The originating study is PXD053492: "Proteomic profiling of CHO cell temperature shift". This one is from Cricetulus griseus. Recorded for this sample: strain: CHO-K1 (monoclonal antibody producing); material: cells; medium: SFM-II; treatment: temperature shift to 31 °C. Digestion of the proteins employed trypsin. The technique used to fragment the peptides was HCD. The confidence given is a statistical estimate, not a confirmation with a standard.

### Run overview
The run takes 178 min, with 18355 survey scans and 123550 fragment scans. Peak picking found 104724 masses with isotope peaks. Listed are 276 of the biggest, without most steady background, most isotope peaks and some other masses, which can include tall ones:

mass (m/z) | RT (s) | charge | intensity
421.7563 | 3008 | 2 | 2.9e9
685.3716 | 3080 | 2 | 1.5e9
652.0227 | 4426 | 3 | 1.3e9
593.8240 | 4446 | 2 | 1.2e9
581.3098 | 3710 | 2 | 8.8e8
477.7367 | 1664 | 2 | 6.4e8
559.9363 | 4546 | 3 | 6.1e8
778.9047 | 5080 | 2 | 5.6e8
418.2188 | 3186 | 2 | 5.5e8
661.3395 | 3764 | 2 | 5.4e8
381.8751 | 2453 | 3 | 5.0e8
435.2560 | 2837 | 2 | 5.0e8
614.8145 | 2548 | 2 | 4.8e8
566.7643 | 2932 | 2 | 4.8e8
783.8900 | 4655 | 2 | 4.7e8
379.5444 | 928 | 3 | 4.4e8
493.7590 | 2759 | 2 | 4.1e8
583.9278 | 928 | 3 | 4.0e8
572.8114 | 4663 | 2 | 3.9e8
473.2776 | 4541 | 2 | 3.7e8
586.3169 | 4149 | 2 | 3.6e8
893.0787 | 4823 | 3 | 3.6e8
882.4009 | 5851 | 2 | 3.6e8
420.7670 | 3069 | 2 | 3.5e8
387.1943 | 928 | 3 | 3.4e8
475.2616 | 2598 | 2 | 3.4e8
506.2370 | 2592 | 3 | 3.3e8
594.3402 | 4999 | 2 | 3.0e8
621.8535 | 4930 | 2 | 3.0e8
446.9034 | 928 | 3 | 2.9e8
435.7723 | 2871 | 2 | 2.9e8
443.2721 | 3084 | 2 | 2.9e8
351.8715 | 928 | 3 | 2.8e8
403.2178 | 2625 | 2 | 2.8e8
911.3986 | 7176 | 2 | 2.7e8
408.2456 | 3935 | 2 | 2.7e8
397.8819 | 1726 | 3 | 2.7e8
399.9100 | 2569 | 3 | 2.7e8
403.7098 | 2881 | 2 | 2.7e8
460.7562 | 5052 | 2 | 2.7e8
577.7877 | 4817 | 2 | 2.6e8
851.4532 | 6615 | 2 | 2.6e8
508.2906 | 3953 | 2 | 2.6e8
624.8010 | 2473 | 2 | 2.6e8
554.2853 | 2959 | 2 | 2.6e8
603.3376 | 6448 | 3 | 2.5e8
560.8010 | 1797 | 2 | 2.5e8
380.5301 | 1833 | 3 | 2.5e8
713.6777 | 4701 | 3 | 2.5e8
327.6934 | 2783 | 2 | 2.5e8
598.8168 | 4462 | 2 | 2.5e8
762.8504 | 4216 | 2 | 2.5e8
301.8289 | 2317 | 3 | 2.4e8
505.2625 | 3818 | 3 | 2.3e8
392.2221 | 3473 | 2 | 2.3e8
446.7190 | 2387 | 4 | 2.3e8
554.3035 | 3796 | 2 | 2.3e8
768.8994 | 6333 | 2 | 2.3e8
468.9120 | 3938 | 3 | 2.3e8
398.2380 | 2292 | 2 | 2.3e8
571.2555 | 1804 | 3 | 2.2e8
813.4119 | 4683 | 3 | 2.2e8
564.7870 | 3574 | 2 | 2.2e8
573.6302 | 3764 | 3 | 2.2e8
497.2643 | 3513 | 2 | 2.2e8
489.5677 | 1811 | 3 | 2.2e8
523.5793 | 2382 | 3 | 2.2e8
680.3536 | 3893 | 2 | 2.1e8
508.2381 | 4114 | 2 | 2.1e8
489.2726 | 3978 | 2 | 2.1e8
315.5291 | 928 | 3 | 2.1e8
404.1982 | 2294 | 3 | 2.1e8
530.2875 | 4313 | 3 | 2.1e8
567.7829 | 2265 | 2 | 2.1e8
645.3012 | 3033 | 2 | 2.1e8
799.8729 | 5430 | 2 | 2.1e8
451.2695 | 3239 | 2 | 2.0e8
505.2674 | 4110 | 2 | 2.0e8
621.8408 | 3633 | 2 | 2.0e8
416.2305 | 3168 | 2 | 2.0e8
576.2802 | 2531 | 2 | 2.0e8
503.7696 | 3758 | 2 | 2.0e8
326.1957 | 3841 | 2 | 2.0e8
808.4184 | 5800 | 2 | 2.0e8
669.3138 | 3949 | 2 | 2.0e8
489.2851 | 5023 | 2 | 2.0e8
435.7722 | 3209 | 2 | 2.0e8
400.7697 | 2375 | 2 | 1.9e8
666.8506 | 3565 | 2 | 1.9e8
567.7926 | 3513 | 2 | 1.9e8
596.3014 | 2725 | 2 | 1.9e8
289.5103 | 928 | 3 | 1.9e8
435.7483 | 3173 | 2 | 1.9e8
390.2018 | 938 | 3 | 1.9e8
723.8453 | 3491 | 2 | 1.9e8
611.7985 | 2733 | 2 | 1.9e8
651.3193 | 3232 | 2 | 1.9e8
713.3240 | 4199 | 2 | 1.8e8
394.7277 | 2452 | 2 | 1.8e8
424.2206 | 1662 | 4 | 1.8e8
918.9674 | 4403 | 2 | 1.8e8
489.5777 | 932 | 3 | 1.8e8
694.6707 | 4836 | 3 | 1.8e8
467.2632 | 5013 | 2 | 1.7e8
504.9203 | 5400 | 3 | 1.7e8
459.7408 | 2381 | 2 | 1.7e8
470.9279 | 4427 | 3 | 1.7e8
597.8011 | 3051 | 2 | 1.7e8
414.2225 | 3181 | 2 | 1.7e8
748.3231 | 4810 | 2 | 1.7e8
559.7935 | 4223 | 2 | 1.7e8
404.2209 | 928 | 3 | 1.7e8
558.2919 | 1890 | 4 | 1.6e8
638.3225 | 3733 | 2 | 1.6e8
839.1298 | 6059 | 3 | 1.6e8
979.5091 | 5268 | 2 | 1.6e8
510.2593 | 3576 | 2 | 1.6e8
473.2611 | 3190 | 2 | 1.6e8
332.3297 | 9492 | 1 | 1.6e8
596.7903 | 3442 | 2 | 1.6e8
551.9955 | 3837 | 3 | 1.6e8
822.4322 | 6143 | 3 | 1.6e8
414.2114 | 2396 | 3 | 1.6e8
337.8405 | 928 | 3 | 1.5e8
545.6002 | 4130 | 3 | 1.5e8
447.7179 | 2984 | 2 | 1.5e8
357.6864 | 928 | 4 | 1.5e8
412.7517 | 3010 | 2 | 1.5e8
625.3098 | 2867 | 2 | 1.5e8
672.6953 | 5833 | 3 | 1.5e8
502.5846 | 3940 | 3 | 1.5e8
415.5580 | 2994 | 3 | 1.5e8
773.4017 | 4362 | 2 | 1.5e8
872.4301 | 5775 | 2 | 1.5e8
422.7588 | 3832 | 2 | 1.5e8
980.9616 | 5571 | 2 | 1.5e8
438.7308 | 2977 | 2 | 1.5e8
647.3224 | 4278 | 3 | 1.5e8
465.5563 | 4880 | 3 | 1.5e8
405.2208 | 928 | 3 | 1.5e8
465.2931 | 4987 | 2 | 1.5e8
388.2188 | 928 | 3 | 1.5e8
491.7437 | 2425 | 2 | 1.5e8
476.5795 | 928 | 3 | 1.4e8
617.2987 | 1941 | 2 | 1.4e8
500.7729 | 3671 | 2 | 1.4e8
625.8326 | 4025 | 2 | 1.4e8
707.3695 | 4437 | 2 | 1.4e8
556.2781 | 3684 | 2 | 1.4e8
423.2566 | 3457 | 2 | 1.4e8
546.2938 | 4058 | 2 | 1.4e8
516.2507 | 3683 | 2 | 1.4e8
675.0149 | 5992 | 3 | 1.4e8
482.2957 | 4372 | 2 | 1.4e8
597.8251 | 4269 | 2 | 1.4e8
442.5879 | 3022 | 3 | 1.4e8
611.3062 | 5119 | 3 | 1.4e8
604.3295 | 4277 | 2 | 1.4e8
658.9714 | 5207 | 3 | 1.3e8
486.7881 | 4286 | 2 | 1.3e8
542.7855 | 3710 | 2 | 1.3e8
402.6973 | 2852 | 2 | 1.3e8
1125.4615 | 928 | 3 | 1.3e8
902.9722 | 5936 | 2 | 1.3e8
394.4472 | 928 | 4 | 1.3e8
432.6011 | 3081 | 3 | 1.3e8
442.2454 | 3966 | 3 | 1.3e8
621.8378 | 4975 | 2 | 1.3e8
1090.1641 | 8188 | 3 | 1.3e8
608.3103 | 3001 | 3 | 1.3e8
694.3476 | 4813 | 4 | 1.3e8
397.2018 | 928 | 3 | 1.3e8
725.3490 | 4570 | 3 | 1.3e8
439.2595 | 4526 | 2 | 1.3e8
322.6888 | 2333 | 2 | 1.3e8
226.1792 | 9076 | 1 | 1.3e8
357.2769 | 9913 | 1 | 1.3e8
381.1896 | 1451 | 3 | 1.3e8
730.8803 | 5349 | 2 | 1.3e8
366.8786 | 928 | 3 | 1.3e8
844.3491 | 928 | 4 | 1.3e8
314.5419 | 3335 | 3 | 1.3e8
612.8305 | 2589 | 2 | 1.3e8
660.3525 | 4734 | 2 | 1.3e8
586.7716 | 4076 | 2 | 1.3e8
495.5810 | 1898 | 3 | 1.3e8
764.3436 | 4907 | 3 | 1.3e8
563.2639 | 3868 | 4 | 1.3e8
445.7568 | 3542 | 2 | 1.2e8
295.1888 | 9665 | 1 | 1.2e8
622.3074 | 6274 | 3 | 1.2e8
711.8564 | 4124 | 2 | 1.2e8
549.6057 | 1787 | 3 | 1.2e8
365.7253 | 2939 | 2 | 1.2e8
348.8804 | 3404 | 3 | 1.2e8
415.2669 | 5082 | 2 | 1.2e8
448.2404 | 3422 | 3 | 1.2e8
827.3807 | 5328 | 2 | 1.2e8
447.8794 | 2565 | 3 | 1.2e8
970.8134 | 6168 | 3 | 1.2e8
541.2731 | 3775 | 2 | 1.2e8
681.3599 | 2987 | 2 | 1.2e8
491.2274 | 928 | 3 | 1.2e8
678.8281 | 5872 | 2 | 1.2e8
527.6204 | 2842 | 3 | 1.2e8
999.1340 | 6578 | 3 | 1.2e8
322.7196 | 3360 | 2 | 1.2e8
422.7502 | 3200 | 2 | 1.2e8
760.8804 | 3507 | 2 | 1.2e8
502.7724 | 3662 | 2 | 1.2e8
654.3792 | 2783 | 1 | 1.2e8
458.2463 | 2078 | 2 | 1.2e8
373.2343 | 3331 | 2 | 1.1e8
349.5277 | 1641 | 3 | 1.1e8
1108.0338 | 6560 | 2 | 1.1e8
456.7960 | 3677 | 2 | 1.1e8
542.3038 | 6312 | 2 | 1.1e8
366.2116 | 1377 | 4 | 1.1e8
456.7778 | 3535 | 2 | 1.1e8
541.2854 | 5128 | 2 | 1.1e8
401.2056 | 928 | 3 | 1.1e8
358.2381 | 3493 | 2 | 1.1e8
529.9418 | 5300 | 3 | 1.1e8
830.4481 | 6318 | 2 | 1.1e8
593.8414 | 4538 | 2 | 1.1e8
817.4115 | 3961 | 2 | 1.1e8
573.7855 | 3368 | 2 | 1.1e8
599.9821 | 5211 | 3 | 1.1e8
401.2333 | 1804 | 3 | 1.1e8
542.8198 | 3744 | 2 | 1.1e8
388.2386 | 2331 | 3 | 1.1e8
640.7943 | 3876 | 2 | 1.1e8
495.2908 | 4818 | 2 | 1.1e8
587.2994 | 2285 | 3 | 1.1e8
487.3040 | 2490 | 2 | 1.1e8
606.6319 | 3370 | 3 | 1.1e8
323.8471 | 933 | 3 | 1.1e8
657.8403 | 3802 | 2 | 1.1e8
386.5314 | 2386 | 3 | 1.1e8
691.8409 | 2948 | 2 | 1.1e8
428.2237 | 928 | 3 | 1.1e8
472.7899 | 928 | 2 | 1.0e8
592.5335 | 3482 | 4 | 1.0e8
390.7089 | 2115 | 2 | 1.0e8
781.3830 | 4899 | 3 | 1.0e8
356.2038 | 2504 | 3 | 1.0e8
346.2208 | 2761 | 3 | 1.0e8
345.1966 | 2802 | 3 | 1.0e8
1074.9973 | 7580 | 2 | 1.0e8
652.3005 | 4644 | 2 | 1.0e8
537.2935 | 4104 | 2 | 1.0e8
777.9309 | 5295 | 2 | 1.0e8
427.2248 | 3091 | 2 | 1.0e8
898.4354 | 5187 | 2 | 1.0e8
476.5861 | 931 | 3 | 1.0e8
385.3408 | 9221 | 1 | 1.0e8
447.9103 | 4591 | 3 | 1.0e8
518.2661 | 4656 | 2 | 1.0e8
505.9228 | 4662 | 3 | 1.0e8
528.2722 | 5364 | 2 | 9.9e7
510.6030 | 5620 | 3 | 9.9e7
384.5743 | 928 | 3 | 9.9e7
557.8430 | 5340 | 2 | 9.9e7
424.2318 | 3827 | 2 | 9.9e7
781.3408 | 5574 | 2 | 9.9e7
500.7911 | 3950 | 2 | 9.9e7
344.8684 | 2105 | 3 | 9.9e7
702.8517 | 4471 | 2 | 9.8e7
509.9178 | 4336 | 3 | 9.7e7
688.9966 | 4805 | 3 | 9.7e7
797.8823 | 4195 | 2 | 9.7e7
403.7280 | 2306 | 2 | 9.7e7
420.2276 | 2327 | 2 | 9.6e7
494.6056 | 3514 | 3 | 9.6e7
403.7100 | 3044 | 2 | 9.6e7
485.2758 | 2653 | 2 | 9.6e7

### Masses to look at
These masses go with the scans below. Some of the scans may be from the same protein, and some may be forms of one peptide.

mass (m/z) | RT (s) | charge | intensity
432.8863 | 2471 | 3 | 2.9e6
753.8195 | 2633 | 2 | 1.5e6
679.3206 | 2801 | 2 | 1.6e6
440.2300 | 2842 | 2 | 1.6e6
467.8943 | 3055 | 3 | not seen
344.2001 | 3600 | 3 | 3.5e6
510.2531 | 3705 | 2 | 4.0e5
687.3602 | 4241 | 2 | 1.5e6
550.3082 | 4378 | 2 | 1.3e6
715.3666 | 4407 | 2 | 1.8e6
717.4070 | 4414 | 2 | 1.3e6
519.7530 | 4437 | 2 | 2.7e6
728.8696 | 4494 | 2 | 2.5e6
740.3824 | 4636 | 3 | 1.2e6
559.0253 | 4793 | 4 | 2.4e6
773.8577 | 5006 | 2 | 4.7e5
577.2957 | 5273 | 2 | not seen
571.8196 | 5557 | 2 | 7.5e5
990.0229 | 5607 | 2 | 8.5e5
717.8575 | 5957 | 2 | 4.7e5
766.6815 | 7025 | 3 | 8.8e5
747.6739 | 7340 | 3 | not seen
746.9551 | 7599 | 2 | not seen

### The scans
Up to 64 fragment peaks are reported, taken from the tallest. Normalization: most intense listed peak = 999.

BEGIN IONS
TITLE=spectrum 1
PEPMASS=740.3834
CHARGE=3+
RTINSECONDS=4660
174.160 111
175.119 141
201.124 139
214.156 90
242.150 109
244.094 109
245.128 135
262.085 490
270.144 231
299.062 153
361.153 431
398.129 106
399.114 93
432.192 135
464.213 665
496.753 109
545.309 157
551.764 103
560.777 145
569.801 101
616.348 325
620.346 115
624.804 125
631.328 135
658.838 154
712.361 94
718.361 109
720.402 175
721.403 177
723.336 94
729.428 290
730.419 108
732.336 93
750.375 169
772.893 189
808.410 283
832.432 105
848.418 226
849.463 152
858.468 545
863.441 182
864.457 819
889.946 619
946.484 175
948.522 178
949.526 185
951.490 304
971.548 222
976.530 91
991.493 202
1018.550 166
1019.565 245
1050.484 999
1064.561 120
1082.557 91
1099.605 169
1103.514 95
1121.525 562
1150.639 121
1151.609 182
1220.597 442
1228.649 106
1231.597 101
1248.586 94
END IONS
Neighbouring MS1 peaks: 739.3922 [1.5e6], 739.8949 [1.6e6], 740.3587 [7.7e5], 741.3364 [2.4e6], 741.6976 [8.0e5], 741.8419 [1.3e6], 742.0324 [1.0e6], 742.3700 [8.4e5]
Peptide call: QLQHIDQQEQLELAQELR
How sure: 99%
Protein: Protein HGH1 homolog (Hgh1, A0A3L7I2W2)
Fragment annotation: 175.12 y1, 214.16 a2, 242.15 b2, 245.13 b4-18^2+, 545.31 y4, 551.76 b9-18^2+, 560.78 b9^2+, 616.35 y5, 620.35 b5, 624.80 b10^2+, 718.36 b6-17, 729.43 y6, 848.42 y14-17^2+, 858.47 y7, 863.44 b7, 971.55 y8, 991.49 b8, 1099.61 y9, 1103.51 b9-17, 1228.65 y10, 1248.59 b10
Looks chimeric with: TC(+57.02)VAPDVFAENMK, charge 2, m/z 741.33; its peaks: 262.09 b2, 361.15 b3, 432.19 b4, 1121.53 y10, 1220.60 y11

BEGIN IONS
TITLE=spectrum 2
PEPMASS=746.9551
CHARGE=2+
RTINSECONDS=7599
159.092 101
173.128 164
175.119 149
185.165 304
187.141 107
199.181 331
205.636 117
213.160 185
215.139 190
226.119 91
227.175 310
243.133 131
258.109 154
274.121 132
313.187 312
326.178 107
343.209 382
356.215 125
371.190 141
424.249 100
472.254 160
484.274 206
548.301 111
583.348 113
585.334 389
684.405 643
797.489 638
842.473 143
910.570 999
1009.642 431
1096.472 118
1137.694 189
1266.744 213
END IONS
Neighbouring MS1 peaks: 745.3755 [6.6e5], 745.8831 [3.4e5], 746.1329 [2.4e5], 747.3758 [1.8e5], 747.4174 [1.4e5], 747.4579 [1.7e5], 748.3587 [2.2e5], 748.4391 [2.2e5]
Peptide call: LLEQVLLVLEPAR
How sure: 99%
Protein: NOP9 nucleolar protein (Nop9, A0A8C2MLV3)
Fragment annotation: 175.12 y1, 185.17 internal-VL-28, 199.18 a2, 213.16 internal-VL, 215.14 internal-LE-28, 227.18 b2, 243.13 internal-LE, 258.11 internal-EQ, 326.18 y3-17, 343.21 y3, 356.22 b3, 371.19 internal-LEQ, 472.25 y4, 484.27 b4, 583.35 b5, 585.33 y5, 684.41 y6, 797.49 y7, 910.57 y8, 1009.64 y9, 1137.69 y10, 1266.74 y11

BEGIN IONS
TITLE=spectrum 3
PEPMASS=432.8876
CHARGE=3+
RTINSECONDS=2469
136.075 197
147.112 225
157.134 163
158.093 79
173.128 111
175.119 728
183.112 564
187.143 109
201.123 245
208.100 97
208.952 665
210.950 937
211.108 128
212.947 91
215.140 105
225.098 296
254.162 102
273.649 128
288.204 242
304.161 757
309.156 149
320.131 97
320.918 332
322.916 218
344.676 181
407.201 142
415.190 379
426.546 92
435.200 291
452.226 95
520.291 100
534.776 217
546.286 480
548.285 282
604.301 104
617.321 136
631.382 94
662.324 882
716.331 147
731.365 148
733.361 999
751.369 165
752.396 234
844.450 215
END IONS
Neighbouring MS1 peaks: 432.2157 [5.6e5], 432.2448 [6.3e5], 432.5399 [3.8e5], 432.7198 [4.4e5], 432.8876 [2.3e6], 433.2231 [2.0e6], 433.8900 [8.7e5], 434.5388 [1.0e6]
Peptide call: EVSHLNALEER
How sure: 99%
Protein: DNA polymerase (Pold1, A0A8C2LHP4)
Fragment annotation: 158.09 y1-17, 175.12 y1, 201.12 a2, 208.10 y3-18^2+, 211.11 b2-18, 225.10 internal-SH, 273.65 y4^2+, 304.16 y2, 415.19 y3-18, 435.20 b4-18, 452.23 internal-SHLN, 534.78 y9^2+, 546.29 y4, 548.29 b5-18, 617.32 y5, 662.32 b6-18, 731.37 y6, 733.36 b7-18, 751.37 b7, 844.45 y7

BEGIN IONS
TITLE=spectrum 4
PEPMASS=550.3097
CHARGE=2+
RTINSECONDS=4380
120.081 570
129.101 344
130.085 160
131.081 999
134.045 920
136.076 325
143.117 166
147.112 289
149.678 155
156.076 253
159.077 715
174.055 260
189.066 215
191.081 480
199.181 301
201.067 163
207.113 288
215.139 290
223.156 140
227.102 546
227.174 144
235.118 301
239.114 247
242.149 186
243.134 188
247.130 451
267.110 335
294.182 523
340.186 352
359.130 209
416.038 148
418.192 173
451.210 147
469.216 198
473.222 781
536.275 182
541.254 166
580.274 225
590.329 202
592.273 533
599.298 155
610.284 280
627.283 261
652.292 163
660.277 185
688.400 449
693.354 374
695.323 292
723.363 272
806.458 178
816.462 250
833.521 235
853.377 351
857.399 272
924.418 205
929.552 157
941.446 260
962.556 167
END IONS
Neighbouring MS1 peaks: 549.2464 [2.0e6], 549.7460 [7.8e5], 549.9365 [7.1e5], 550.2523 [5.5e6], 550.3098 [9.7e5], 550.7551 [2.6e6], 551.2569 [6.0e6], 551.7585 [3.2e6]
Peptide call: HELAEIIFK
How sure: 99%
Protein: Small ribosomal subunit protein uS17m (Mrps17, G3I2M4)
Fragment annotation: 120.08 immonium F, 129.10 y1-18, 130.09 y1-17, 147.11 y1, 239.11 a2, 267.11 b2, 294.18 y2, 580.27 b5, 693.35 b6, 833.52 y7, 962.56 y8

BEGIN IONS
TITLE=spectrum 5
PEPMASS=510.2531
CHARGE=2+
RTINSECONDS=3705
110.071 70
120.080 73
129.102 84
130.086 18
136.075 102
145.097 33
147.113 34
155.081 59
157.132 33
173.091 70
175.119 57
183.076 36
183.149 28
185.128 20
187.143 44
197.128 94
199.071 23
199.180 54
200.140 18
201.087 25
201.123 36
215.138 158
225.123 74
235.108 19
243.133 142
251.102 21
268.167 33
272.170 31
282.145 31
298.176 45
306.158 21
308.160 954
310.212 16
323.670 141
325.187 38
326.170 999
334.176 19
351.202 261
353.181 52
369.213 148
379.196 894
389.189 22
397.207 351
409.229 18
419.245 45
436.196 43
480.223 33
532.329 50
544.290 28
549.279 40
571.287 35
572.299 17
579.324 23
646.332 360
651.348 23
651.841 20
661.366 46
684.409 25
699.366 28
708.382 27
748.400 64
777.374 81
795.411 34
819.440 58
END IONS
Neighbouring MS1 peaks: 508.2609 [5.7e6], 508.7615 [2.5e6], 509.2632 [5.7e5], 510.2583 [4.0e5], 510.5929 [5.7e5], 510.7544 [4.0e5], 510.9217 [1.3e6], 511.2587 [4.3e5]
Peptide call: ELMPLTC(+57.02)R
How sure: 98%
Protein: alpha-1,2-Mannosidase (Edem3, A0A8C2LLA7)
Fragment annotation: 175.12 y1, 215.14 a2, 225.12 b2-18, 243.13 b2, 323.67 y5^2+, 389.19 y6^2+, 436.20 y3, 549.28 y4, 646.33 y5, 777.37 y6

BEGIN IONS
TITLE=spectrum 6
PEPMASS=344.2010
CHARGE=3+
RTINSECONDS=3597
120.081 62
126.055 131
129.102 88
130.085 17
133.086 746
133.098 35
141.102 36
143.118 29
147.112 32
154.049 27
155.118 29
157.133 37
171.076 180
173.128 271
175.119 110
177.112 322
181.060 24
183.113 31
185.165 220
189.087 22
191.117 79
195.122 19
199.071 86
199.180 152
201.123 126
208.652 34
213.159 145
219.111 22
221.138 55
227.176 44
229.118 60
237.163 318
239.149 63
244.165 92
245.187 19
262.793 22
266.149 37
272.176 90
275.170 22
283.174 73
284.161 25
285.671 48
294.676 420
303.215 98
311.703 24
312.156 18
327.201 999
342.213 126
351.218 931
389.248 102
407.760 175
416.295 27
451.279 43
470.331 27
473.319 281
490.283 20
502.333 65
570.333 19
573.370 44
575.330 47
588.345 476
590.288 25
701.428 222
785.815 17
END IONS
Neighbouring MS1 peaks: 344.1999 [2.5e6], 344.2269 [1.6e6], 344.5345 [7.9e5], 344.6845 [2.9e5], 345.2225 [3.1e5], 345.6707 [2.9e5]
Peptide call: ESILDGLKR
How sure: 50%
Could also be: ESLIDGIKR [50%]
Protein: Adenosylhomocysteinase (Ahcy, G3HAN8)
Fragment annotation (first sequence): 173.13 internal-SI-28, 175.12 y1, 183.11 internal-SI-18, 189.09 a2, 199.07 b2-18, 199.18 internal-IL-28, 201.12 internal-SI, 208.65 y3^2+, 227.18 internal-IL, 229.12 internal-LD, 237.16 y4^2+, 272.18 y7^3+, 285.67 y5-18^2+, 294.68 y5^2+, 303.22 y2, 312.16 b3-18, 342.21 y6-18^2+, 351.22 y6^2+, 407.76 y7^2+, 416.30 y3, 451.28 y8^2+, 473.32 y4, 570.33 y5-18, 588.35 y5, 701.43 y6

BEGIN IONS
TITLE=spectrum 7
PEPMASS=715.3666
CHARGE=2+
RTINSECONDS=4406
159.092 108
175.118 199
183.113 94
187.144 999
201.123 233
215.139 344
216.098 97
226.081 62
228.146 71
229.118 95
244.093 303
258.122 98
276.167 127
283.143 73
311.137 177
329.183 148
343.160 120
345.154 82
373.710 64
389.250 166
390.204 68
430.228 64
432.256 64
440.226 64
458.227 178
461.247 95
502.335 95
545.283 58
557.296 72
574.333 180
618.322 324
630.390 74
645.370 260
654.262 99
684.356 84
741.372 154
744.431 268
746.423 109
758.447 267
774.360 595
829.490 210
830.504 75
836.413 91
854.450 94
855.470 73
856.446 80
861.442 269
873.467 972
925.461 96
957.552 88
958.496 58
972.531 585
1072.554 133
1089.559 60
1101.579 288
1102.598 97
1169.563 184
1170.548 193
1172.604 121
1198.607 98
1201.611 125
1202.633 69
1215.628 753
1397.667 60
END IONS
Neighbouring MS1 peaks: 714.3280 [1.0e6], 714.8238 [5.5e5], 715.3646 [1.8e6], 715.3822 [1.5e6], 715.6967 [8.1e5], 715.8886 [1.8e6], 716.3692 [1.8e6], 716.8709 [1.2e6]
Peptide call: EVEDQALALATNR
How sure: 99%
Protein: NOP9 nucleolar protein (Nop9, A0A8C2MLV3)
Fragment annotation: 175.12 y1, 201.12 a2, 229.12 b2, 390.20 y3, 461.25 y4, 557.30 y5-17, 574.33 y5, 645.37 y6, 654.26 b6-18, 758.45 y7, 829.49 y8, 957.55 y9, 1072.55 y10, 1201.61 y11
Looks chimeric with: ARPFPDGLAEDIDKGEVSAR, charge 3, m/z 715.03; its peaks: 228.15 b2, 432.26 y4, 618.32 y6, 741.37 b7, 854.45 b8, 861.44 y8, 1089.56 y10, 1169.56 b11, 1397.67 b13

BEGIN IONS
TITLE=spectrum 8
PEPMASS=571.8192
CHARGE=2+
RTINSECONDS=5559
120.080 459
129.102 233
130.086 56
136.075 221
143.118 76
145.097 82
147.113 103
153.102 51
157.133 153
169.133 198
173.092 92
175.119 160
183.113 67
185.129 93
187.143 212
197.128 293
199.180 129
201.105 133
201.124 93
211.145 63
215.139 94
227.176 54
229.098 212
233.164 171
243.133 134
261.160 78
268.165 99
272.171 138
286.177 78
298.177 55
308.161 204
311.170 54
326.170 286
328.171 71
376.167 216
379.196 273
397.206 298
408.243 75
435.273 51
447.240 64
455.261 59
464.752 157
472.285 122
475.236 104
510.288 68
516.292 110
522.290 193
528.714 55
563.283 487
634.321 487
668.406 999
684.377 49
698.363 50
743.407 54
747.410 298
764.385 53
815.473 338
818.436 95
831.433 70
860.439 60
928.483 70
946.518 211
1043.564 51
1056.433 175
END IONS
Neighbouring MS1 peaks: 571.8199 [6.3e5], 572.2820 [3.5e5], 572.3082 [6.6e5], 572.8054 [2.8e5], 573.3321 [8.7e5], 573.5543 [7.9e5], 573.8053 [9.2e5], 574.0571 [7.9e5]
Peptide call: VPMFPVPISR
How sure: 99%
Protein: Protein transport protein sec16 (Sec16a, A0A8C2N124)
Fragment annotation: 120.08 immonium F, 169.13 a2, 175.12 y1, 197.13 b2, 286.18 y5^2+, 298.18 internal-PIS, 328.17 b3, 376.17 internal-PMF, 408.24 y7^2+, 447.24 a4, 455.26 y4-17, 464.75 y8-18^2+, 472.29 y4, 475.24 b4, 522.29 y9^2+, 668.41 y6, 815.47 y7, 946.52 y8, 1043.56 y9

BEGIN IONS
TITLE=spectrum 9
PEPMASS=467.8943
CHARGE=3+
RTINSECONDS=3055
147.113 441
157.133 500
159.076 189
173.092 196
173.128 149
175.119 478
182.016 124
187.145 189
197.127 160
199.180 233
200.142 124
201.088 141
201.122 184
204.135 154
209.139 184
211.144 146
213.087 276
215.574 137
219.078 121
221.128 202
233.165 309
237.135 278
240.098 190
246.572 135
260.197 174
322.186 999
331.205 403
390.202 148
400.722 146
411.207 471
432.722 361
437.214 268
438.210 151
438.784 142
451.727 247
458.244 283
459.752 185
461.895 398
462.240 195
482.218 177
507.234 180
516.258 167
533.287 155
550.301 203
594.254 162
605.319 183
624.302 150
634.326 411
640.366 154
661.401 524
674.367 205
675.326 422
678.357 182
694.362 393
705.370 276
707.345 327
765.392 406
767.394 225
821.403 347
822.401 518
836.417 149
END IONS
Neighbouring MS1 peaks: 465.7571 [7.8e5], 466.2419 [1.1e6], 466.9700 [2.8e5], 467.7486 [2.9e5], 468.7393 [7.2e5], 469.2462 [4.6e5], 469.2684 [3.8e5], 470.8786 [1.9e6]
Peptide call: QELEHSQLDFR
How sure: 99%
Protein: GRIP and coiled-coil domain-containing protein 1 (Gcc1, G3GZ80)
Fragment annotation: 175.12 y1, 240.10 b2-18, 322.19 y2, 437.21 y3, 451.73 y7^2+, 461.90 precursor-18^3+, 482.22 b4-18, 516.26 y8^2+, 550.30 y4, 678.36 y5, 765.39 y6

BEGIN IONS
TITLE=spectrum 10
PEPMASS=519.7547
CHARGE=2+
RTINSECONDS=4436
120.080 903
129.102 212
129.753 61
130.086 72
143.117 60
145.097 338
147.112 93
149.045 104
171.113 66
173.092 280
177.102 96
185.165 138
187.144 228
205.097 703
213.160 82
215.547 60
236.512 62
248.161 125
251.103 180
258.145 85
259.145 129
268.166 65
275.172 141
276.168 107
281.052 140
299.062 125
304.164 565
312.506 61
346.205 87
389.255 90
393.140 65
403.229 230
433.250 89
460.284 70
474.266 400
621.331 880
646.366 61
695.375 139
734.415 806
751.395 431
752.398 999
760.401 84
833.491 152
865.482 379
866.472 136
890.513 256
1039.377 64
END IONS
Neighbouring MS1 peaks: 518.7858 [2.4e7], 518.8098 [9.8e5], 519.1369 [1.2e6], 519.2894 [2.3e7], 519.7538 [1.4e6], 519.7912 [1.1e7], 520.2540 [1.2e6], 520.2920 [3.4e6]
Peptide call: DYNWAITR
How sure: 90%
Protein: Receptor-type tyrosine-protein phosphatase alpha (I79_005039, G3H444)
Fragment annotation: 251.10 a2, 259.15 y2-17, 276.17 y2, 389.26 y3, 393.14 b3, 460.28 y4, 646.37 y5, 760.40 y6
Looks chimeric with: FGVIFAGAQK, charge 2, m/z 519.29; its peaks: 147.11 y1, 205.10 b2, 275.17 y2, 304.16 b3, 346.21 y3, 403.23 y4, 474.27 y5, 621.33 y6, 734.42 y7, 833.49 y8, 890.51 y9

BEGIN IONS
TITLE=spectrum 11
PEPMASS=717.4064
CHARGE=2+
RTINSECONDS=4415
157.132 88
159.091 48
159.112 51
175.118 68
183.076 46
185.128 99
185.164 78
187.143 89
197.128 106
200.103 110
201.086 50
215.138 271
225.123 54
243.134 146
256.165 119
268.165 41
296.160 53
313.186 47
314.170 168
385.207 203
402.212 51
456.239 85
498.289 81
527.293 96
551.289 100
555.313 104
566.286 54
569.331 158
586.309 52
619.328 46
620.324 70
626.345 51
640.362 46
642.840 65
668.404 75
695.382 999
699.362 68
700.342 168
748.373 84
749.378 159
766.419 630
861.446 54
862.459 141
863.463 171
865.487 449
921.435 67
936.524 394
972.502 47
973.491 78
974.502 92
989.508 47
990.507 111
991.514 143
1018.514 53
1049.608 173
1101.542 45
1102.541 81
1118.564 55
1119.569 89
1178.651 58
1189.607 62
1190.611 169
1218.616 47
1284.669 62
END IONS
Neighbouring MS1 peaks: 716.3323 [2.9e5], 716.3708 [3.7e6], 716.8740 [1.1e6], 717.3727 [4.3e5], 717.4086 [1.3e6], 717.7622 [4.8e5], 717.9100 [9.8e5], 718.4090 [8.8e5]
Peptide call: ALAELAVAPAPAPSR
How sure: 99%
Protein: Protein HGH1 homolog (Hgh1, A0A3L7I2W2)
Fragment annotation: 157.13 a2, 175.12 y1, 183.08 internal-AE-18, 185.13 b2, 201.09 internal-AE, 215.14 internal-EL-28, 225.12 internal-EL-18, 243.13 internal-EL, 256.17 b3, 268.17 internal-VAP, 296.16 internal-LAE-18, 314.17 internal-LAE, 385.21 b4, 498.29 b5, 527.29 y5, 569.33 b6, 695.38 y7, 766.42 y8, 865.49 y9, 936.52 y10, 1049.61 y11, 1178.65 y12

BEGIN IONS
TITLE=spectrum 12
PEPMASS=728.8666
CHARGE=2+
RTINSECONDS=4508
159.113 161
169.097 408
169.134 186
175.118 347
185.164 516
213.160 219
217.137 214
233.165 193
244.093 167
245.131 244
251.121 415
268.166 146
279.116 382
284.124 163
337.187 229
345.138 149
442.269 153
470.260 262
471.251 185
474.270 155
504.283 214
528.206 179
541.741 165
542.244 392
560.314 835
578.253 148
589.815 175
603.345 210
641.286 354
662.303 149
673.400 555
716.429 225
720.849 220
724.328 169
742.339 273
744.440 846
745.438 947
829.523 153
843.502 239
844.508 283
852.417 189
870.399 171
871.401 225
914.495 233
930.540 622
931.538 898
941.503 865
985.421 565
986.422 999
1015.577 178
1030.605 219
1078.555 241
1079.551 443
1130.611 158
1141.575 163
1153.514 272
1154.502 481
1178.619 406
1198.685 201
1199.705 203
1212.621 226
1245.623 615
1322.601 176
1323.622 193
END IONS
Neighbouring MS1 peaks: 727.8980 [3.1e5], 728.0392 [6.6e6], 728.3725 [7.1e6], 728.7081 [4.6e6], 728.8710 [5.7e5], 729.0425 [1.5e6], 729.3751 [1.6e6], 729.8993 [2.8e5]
Peptide call: LMAAEPEQLGLER
How sure: 90%
Protein: Protein HGH1 homolog (Hgh1, A0A3L7I2W2)
Fragment annotation: 175.12 y1, 217.14 a2, 245.13 b2, 471.25 y8^2+, 474.27 y4, 724.33 b7-18, 742.34 b7, 870.40 b8, 941.50 y8, 1141.58 y10, 1212.62 y11
Looks chimeric with: VLDDGELLVQQTK, charge 2, m/z 729.39; its peaks: 213.16 b2, 603.35 y5, 716.43 y6, 1015.58 y9, 1245.62 y11

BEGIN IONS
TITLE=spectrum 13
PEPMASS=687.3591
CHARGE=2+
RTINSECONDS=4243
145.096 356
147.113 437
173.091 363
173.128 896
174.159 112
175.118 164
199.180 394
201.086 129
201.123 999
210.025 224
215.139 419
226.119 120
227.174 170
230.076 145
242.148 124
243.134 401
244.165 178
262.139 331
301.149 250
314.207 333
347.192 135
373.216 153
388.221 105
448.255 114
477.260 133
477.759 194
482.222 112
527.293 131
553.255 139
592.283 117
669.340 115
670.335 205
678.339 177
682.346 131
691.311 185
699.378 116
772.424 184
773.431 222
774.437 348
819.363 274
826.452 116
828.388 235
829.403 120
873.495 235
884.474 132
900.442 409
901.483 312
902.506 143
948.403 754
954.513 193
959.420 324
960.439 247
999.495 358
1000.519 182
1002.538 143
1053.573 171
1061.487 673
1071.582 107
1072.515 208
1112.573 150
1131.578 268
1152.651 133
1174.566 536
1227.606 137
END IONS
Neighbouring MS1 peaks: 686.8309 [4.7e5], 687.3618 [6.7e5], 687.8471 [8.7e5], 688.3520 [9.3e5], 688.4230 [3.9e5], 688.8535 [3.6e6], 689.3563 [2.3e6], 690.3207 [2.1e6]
Peptide call: LEEEVSQLVAEK
How sure: 99%
Protein: Inositol 1,4,5-trisphosphate receptor-interacting protein (Itprip, A0A061I7P0)
Fragment annotation: 147.11 y1, 215.14 a2, 243.13 b2, 347.19 y3, 774.44 y7, 873.50 y8, 1002.54 y9, 1131.58 y10, 1227.61 b11

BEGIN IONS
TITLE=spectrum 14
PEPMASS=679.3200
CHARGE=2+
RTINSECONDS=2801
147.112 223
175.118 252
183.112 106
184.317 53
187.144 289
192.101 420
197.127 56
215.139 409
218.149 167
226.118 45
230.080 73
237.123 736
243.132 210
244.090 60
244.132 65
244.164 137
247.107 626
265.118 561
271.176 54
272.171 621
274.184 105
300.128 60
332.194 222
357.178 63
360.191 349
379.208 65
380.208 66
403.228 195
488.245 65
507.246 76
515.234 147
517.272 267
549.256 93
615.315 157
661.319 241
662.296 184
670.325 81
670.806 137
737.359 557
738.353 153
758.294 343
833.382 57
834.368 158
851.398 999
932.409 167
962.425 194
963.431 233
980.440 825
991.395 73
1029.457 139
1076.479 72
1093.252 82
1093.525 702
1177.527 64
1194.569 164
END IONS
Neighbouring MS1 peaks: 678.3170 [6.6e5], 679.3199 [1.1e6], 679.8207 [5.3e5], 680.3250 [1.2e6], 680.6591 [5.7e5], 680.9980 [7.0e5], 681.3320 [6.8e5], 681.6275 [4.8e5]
Peptide call: YTLENGYNANAK
How sure: 99%
Protein: DNA polymerase (Pold1, A0A8C2LHP4)
Fragment annotation: 147.11 y1, 187.14 internal-TL-28, 197.13 internal-TL-18, 215.14 internal-TL, 218.15 y2, 237.12 a2, 243.13 internal-LE, 244.09 internal-EN, 247.11 b2-18, 265.12 b2, 300.13 internal-NAN, 332.19 y3, 357.18 internal-LEN, 360.19 b3-18, 403.23 y4, 507.25 b4, 517.27 y5, 670.33 precursor-18^2+, 670.81 precursor-17^2+, 737.36 y7, 834.37 y8-17, 851.40 y8, 962.43 y9-18, 963.43 y9-18 isotope, 980.44 y9, 1093.53 y10, 1194.57 y11

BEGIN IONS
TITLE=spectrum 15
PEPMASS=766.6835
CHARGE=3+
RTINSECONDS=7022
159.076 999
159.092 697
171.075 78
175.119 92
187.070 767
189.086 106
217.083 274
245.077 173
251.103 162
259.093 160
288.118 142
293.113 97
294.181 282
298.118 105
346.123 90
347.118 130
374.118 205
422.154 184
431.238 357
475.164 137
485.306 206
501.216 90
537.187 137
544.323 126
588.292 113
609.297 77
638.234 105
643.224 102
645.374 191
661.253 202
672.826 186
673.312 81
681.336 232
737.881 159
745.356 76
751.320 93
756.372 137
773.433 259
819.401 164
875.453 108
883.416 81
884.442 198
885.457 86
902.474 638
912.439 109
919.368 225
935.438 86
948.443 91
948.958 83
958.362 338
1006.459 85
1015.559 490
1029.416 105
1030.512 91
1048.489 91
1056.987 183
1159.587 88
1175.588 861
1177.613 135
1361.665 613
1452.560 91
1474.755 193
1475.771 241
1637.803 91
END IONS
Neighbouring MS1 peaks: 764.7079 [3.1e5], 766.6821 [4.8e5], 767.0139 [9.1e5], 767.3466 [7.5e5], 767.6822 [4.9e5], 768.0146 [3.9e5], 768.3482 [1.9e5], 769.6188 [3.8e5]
Peptide call: GETDEEYLWC(+57.02)IEQTLHFK
How sure: 99%
Protein: Adenosylhomocysteinase (Ahcy, G3HAN8)
Fragment annotation: 159.08 a2, 159.09 immonium W, 187.07 b2, 189.09 internal-TD-28, 217.08 internal-TD, 245.08 internal-DE, 259.09 internal-EE, 288.12 b3, 293.11 internal-EY, 294.18 y2, 346.12 internal-ETD, 347.12 internal-WC(+57.02), 374.12 internal-DEE, 422.15 internal-EEY, 431.24 y3, 475.16 internal-ETDE, 544.32 y4, 588.29 y9^2+, 643.22 b6-18, 645.37 y5, 672.83 y10-17^2+, 681.34 y10^2+, 737.88 y11^2+, 773.43 y6, 819.40 y12^2+, 885.46 y7-17, 902.47 y7, 919.37 b8-18, 948.44 y14^2+, 1015.56 y8, 1175.59 y9, 1361.67 y10, 1474.76 y11, 1637.80 y12

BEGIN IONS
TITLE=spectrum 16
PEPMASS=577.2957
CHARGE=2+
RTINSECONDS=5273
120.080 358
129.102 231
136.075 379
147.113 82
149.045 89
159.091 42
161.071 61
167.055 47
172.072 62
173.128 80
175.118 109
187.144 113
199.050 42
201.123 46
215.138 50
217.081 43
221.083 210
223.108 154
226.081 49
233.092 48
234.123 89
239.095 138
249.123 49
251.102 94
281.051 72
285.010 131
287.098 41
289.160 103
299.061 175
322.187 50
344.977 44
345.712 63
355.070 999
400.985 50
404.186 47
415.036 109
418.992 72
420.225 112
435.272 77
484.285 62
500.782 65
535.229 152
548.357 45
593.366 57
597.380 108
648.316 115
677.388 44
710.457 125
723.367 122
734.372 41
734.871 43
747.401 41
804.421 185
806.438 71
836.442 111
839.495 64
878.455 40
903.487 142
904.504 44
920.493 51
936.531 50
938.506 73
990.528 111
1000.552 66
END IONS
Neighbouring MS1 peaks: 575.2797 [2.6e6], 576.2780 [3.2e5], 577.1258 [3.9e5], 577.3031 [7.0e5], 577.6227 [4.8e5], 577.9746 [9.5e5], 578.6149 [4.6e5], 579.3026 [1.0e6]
Peptide call: YSVGDLVWSK
How sure: 99%
Protein: Histone-lysine N-methyltransferase NSD2 (Nsd2, A0A8C2QEJ5)
Fragment annotation: 129.10 y1-18, 136.08 immonium Y, 147.11 y1, 159.09 immonium W, 223.11 a2, 233.09 b2-18, 251.10 b2, 420.23 y3, 734.37 b7, 747.40 y6, 804.42 y7, 903.49 y8, 990.53 y9
Looks chimeric with: IRVDILENQLMDNR, charge 3, m/z 576.97; its peaks: 175.12 y1, 289.16 y2, 404.19 y3, 484.29 b4, 535.23 y4, 648.32 y5, 710.46 b6, 839.50 b7

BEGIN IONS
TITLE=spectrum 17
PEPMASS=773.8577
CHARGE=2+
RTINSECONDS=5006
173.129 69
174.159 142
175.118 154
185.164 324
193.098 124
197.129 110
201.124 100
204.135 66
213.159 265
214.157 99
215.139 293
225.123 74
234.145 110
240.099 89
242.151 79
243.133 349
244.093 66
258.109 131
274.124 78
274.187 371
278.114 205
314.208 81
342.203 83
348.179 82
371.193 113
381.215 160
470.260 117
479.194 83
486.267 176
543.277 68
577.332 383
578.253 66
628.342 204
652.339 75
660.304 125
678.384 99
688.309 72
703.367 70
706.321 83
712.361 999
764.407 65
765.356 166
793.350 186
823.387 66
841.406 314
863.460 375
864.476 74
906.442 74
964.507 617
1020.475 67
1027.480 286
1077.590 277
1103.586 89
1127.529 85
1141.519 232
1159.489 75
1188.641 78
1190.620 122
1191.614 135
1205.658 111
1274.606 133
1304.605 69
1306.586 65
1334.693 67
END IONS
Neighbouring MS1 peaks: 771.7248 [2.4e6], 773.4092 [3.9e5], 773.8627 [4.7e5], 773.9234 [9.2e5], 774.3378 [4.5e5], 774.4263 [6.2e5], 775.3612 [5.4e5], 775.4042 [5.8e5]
Peptide call: ELYNWEPEPDVR
How sure: 99%
Protein: Protein HGH1 homolog (Hgh1, A0A3L7I2W2)
Fragment annotation: 175.12 y1, 215.14 a2, 225.12 b2-18, 243.13 b2, 274.19 y2, 486.27 y4, 688.31 b5-18, 706.32 b5, 712.36 y6, 765.36 precursor-17^2+, 823.39 y7-18, 841.41 y7, 1027.48 y8, 1141.52 y9

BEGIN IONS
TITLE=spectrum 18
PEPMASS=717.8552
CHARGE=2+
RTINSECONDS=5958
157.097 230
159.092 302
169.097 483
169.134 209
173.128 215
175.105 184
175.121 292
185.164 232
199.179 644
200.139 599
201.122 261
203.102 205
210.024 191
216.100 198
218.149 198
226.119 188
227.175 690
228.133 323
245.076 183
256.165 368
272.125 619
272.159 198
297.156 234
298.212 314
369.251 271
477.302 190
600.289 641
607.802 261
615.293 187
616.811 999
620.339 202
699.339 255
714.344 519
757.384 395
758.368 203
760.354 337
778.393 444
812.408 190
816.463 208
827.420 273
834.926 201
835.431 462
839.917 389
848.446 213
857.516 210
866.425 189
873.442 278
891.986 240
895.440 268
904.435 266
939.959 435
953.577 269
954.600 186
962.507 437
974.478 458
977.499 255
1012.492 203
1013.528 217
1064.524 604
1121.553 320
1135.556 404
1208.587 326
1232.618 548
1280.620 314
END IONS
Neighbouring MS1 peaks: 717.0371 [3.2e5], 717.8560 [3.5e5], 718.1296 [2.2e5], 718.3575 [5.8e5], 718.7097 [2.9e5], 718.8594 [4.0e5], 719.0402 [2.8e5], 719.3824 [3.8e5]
Peptide call: TTPASELDAW(+31.99)LAK
How sure: 85%
Protein: UPF0696 protein C11orf68 homolog (CUNH11orf68, A0A3L7HYL3)
Fragment annotation: 159.09 immonium W, 175.11 a2, 200.14 y2-18, 201.12 y2-17, 203.10 b2, 218.15 y2, 272.16 a3, 607.80 y11-18^2+, 616.81 y11^2+, 620.34 y5, 848.45 y7, 977.50 y8, 1064.52 y9, 1135.56 y10, 1232.62 y11

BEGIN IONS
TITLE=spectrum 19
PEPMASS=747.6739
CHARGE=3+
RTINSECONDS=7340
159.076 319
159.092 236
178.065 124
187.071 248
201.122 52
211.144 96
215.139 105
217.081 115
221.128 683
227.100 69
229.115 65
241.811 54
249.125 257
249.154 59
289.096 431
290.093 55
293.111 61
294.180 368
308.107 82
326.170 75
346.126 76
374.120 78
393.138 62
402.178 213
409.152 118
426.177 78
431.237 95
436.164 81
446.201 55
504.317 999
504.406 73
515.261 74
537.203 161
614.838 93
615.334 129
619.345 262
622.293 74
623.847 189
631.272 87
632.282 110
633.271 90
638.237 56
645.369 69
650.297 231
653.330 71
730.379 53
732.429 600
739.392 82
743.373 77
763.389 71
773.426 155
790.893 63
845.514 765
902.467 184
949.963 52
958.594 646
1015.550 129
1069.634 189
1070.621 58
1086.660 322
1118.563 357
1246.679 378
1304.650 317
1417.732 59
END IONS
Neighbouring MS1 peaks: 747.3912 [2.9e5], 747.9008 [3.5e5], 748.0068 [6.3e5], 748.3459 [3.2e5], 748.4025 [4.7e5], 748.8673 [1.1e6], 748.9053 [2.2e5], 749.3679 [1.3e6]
Relative to scan 15, this peptide measures about 57.03 Da lighter. Recurring here: scan 15's b2, y2, y3, y5, y6, y7 and y8. Shifted by that mass, divided by the ion's charge: that scan's y9 to 1118.56, y10 to 1304.65, y11 to 1417.73, y12^2+ to 790.89.
Peptide call: GETDEEYLWCIEQTLHFK
How sure: 99%
Protein: Adenosylhomocysteinase (Ahcy, G3HAN8)
Fragment annotation: 159.08 a2, 159.09 immonium W, 187.07 b2, 294.18 y2, 374.12 internal-DEE, 431.24 y3, 645.37 y5, 773.43 y6, 790.89 y12^2+, 902.47 y7, 1015.55 y8, 1118.56 y9, 1304.65 y10, 1417.73 y11

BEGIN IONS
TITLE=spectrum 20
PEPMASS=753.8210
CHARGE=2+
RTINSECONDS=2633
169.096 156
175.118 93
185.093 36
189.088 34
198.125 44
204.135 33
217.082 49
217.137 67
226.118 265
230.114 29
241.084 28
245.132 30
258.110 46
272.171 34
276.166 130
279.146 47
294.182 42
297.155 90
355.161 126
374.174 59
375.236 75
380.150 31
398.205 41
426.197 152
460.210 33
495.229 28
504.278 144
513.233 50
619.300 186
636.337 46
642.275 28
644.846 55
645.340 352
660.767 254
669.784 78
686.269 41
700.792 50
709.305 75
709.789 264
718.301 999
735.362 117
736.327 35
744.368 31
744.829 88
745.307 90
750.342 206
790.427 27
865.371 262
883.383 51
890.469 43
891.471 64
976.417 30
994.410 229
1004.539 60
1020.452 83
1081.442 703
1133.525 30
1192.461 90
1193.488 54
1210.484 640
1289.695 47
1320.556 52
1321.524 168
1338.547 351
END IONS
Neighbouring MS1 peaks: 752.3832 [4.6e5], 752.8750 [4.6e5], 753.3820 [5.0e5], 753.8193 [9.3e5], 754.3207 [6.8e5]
Peptide call: APQESEDMDEVTR
How sure: 99%
Protein: RNA-binding motif protein, X-linked 2 (Rbmx2, A0A9J7GM65)
Fragment annotation: 169.10 b2, 175.12 y1, 189.09 internal-ES-28, 198.13 internal-PQ-28, 217.08 internal-ES, 226.12 internal-PQ, 230.11 internal-QE-28, 258.11 internal-QE, 276.17 y2, 279.15 b3-18, 297.16 b3, 355.16 internal-PQE, 375.24 y3, 398.21 a4, 426.20 b4, 504.28 y4, 513.23 b5, 619.30 y5, 642.28 b6, 660.77 y11-18^2+, 669.78 y11^2+, 709.31 y12-18^2+, 709.79 y12-17^2+, 718.30 y12^2+, 745.31 precursor-17^2+, 750.34 y6, 865.37 y7, 994.41 y8, 1081.44 y9, 1192.46 y10-18, 1210.48 y10, 1321.52 y11-17, 1338.55 y11

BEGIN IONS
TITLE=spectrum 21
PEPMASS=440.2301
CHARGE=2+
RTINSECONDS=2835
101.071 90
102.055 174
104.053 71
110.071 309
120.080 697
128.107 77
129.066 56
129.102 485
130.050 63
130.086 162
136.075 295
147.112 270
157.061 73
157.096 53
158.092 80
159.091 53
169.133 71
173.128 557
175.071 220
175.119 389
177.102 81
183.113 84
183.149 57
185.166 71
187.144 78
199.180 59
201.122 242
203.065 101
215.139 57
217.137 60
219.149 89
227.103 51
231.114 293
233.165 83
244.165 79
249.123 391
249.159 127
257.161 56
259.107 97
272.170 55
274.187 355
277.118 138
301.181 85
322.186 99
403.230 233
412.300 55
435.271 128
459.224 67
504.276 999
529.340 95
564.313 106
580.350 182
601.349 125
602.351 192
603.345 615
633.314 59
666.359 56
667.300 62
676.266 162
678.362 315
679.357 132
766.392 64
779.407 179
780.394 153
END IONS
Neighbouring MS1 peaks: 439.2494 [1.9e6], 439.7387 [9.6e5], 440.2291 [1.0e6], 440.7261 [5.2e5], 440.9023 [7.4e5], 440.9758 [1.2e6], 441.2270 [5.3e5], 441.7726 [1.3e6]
Peptide call: EFVTEVR
How sure: 99%
Protein: Receptor-type tyrosine-protein phosphatase alpha (I79_005039, G3H444)
Fragment annotation: 102.06 a1, 120.08 immonium F, 158.09 y1-17, 175.12 y1, 249.12 a2, 257.16 y2-17, 259.11 b2-18, 274.19 y2, 277.12 b2, 403.23 y3, 459.22 b4-18, 504.28 y4, 603.35 y5

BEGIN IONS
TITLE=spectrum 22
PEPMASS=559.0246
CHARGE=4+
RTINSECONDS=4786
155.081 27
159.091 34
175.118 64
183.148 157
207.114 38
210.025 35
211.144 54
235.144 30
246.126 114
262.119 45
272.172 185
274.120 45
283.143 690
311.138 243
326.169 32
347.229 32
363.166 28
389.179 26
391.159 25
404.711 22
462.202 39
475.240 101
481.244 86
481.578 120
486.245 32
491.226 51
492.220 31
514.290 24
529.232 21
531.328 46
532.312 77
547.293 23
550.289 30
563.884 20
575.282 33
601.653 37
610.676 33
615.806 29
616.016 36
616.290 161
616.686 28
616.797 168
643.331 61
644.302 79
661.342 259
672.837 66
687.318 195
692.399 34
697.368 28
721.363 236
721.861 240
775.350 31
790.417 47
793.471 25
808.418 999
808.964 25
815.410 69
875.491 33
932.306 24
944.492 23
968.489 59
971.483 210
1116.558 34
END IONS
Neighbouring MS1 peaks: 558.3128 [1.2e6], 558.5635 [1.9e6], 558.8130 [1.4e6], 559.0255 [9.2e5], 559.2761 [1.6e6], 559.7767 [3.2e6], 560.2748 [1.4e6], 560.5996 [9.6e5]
Peptide call: QAQYLGMPIDGPFKPDHYR
How sure: 99%
Protein: Adenosylhomocysteinase (Ahcy, G3HAN8)
Fragment annotation: 175.12 y1, 311.14 b3-17, 326.17 internal-PID, 363.17 internal-AQY, 475.24 y3, 481.24 y12^3+, 481.58 y12^3+ isotope, 491.23 b4, 616.29 y10^2+, 616.80 y10^2+ isotope, 644.30 b6-17, 672.84 y11^2+, 687.32 y5, 721.36 y12^2+, 721.86 y12^2+ isotope, 775.35 b7-17, 815.41 y6, 1116.56 y9

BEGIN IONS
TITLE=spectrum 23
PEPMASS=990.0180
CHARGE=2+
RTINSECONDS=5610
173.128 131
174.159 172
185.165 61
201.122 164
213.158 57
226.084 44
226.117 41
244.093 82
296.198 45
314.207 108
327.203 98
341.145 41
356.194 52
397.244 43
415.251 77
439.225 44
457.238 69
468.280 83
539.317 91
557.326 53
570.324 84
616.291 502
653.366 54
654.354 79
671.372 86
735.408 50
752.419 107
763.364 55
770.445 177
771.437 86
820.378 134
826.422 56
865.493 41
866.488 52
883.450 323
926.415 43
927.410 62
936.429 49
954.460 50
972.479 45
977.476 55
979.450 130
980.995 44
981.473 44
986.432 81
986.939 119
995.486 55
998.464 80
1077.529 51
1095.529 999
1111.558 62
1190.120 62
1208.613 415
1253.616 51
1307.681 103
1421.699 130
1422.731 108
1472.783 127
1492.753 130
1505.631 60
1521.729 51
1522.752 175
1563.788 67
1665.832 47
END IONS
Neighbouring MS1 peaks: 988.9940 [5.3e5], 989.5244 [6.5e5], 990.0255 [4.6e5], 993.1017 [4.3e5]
Peptide call: TVLTAANVLPDGPLPQDEK selected as M+1
How sure: 90%
Protein: Coiled-coil domain containing 134 (Ccdc134, A0A8C2MJE0)
Fragment annotation: 173.13 a2, 185.17 internal-VL-28, 201.12 b2, 213.16 internal-VL, 226.12 internal-PQ, 244.09 internal-QD, 296.20 b3-18, 314.21 b3, 327.20 internal-NVL, 341.15 internal-PQD, 356.19 internal-AANV, 397.24 b4-18, 415.25 b4, 468.28 b5-18, 539.32 b6-18, 557.33 b6, 616.29 y5, 653.37 b7-18, 654.35 y12^2+, 671.37 b7, 752.42 b8-18, 770.45 b8, 826.42 y7, 866.49 b9-17, 883.45 y8, 981.00 precursor-17^2+, 998.46 y9, 1077.53 y10-18, 1095.53 y10, 1208.61 y11, 1307.68 y12, 1421.70 y13, 1492.75 y14, 1563.79 y15

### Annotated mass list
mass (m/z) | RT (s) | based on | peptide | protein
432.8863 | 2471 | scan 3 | EVSHLNALEER | Pold1
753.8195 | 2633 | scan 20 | APQESEDMDEVTR | Rbmx2
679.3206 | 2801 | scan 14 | YTLENGYNANAK | Pold1
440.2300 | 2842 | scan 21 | EFVTEVR | Receptor-type tyrosine-protein phosphatase alpha (G3H444)
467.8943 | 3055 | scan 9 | QELEHSQLDFR | Gcc1
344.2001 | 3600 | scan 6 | ESILDGLKR (I or L uncertain) | Ahcy
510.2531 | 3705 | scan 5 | ELMPLTC(+57.02)R | Edem3
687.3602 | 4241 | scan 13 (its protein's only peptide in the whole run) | LEEEVSQLVAEK | Itprip (rests on one peptide)
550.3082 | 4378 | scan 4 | HELAEIIFK | Mrps17
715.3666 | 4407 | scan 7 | EVEDQALALATNR | Nop9
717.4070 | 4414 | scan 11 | ALAELAVAPAPAPSR | Hgh1
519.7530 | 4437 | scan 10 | DYNWAITR | Receptor-type tyrosine-protein phosphatase alpha (G3H444)
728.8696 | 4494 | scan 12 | LMAAEPEQLGLER | Hgh1
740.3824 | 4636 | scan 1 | QLQHIDQQEQLELAQELR | Hgh1
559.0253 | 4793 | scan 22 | QAQYLGMPIDGPFKPDHYR | Ahcy
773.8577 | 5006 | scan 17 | ELYNWEPEPDVR | Hgh1
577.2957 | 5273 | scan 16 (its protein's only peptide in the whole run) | YSVGDLVWSK | Nsd2 (rests on one peptide)
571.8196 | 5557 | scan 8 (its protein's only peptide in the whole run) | VPMFPVPISR | Sec16a (rests on one peptide)
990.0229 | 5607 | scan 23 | TVLTAANVLPDGPLPQDEK selected as M+1 | Ccdc134
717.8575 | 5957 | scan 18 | TTPASELDAW(+31.99)LAK | CUNH11orf68
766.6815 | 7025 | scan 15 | GETDEEYLWC(+57.02)IEQTLHFK | Ahcy
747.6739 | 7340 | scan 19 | GETDEEYLWCIEQTLHFK | Ahcy
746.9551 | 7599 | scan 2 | LLEQVLLVLEPAR | Nop9

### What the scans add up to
- Scans 1, 11, 12 and 17: 4 peptides of Protein HGH1 homolog (Hgh1, A0A3L7I2W2). These scans cover residues 72-86, 152-164, 324-335 and 369-386 of its 393 residues.
- Scans 2 and 7: 2 peptides of NOP9 nucleolar protein (Nop9, A0A8C2MLV3). These scans cover residues 93-105 and 337-349 of its 642 residues.
- Scans 3 and 14: 2 peptides of DNA polymerase (Pold1, A0A8C2LHP4). These scans cover residues 735-746 and 1036-1046 of its 1103 residues.
- Scans 6, 15, 19 and 22: 3 peptides of Adenosylhomocysteinase (Ahcy, G3HAN8). These scans cover residues 104-121, 197-205 and 413-431 of its 432 residues.
- Scans 10 and 21: 2 peptides of Receptor-type tyrosine-protein phosphatase alpha (I79_005039, G3H444). These scans cover residues 947-953 and 1060-1067 of its 1074 residues.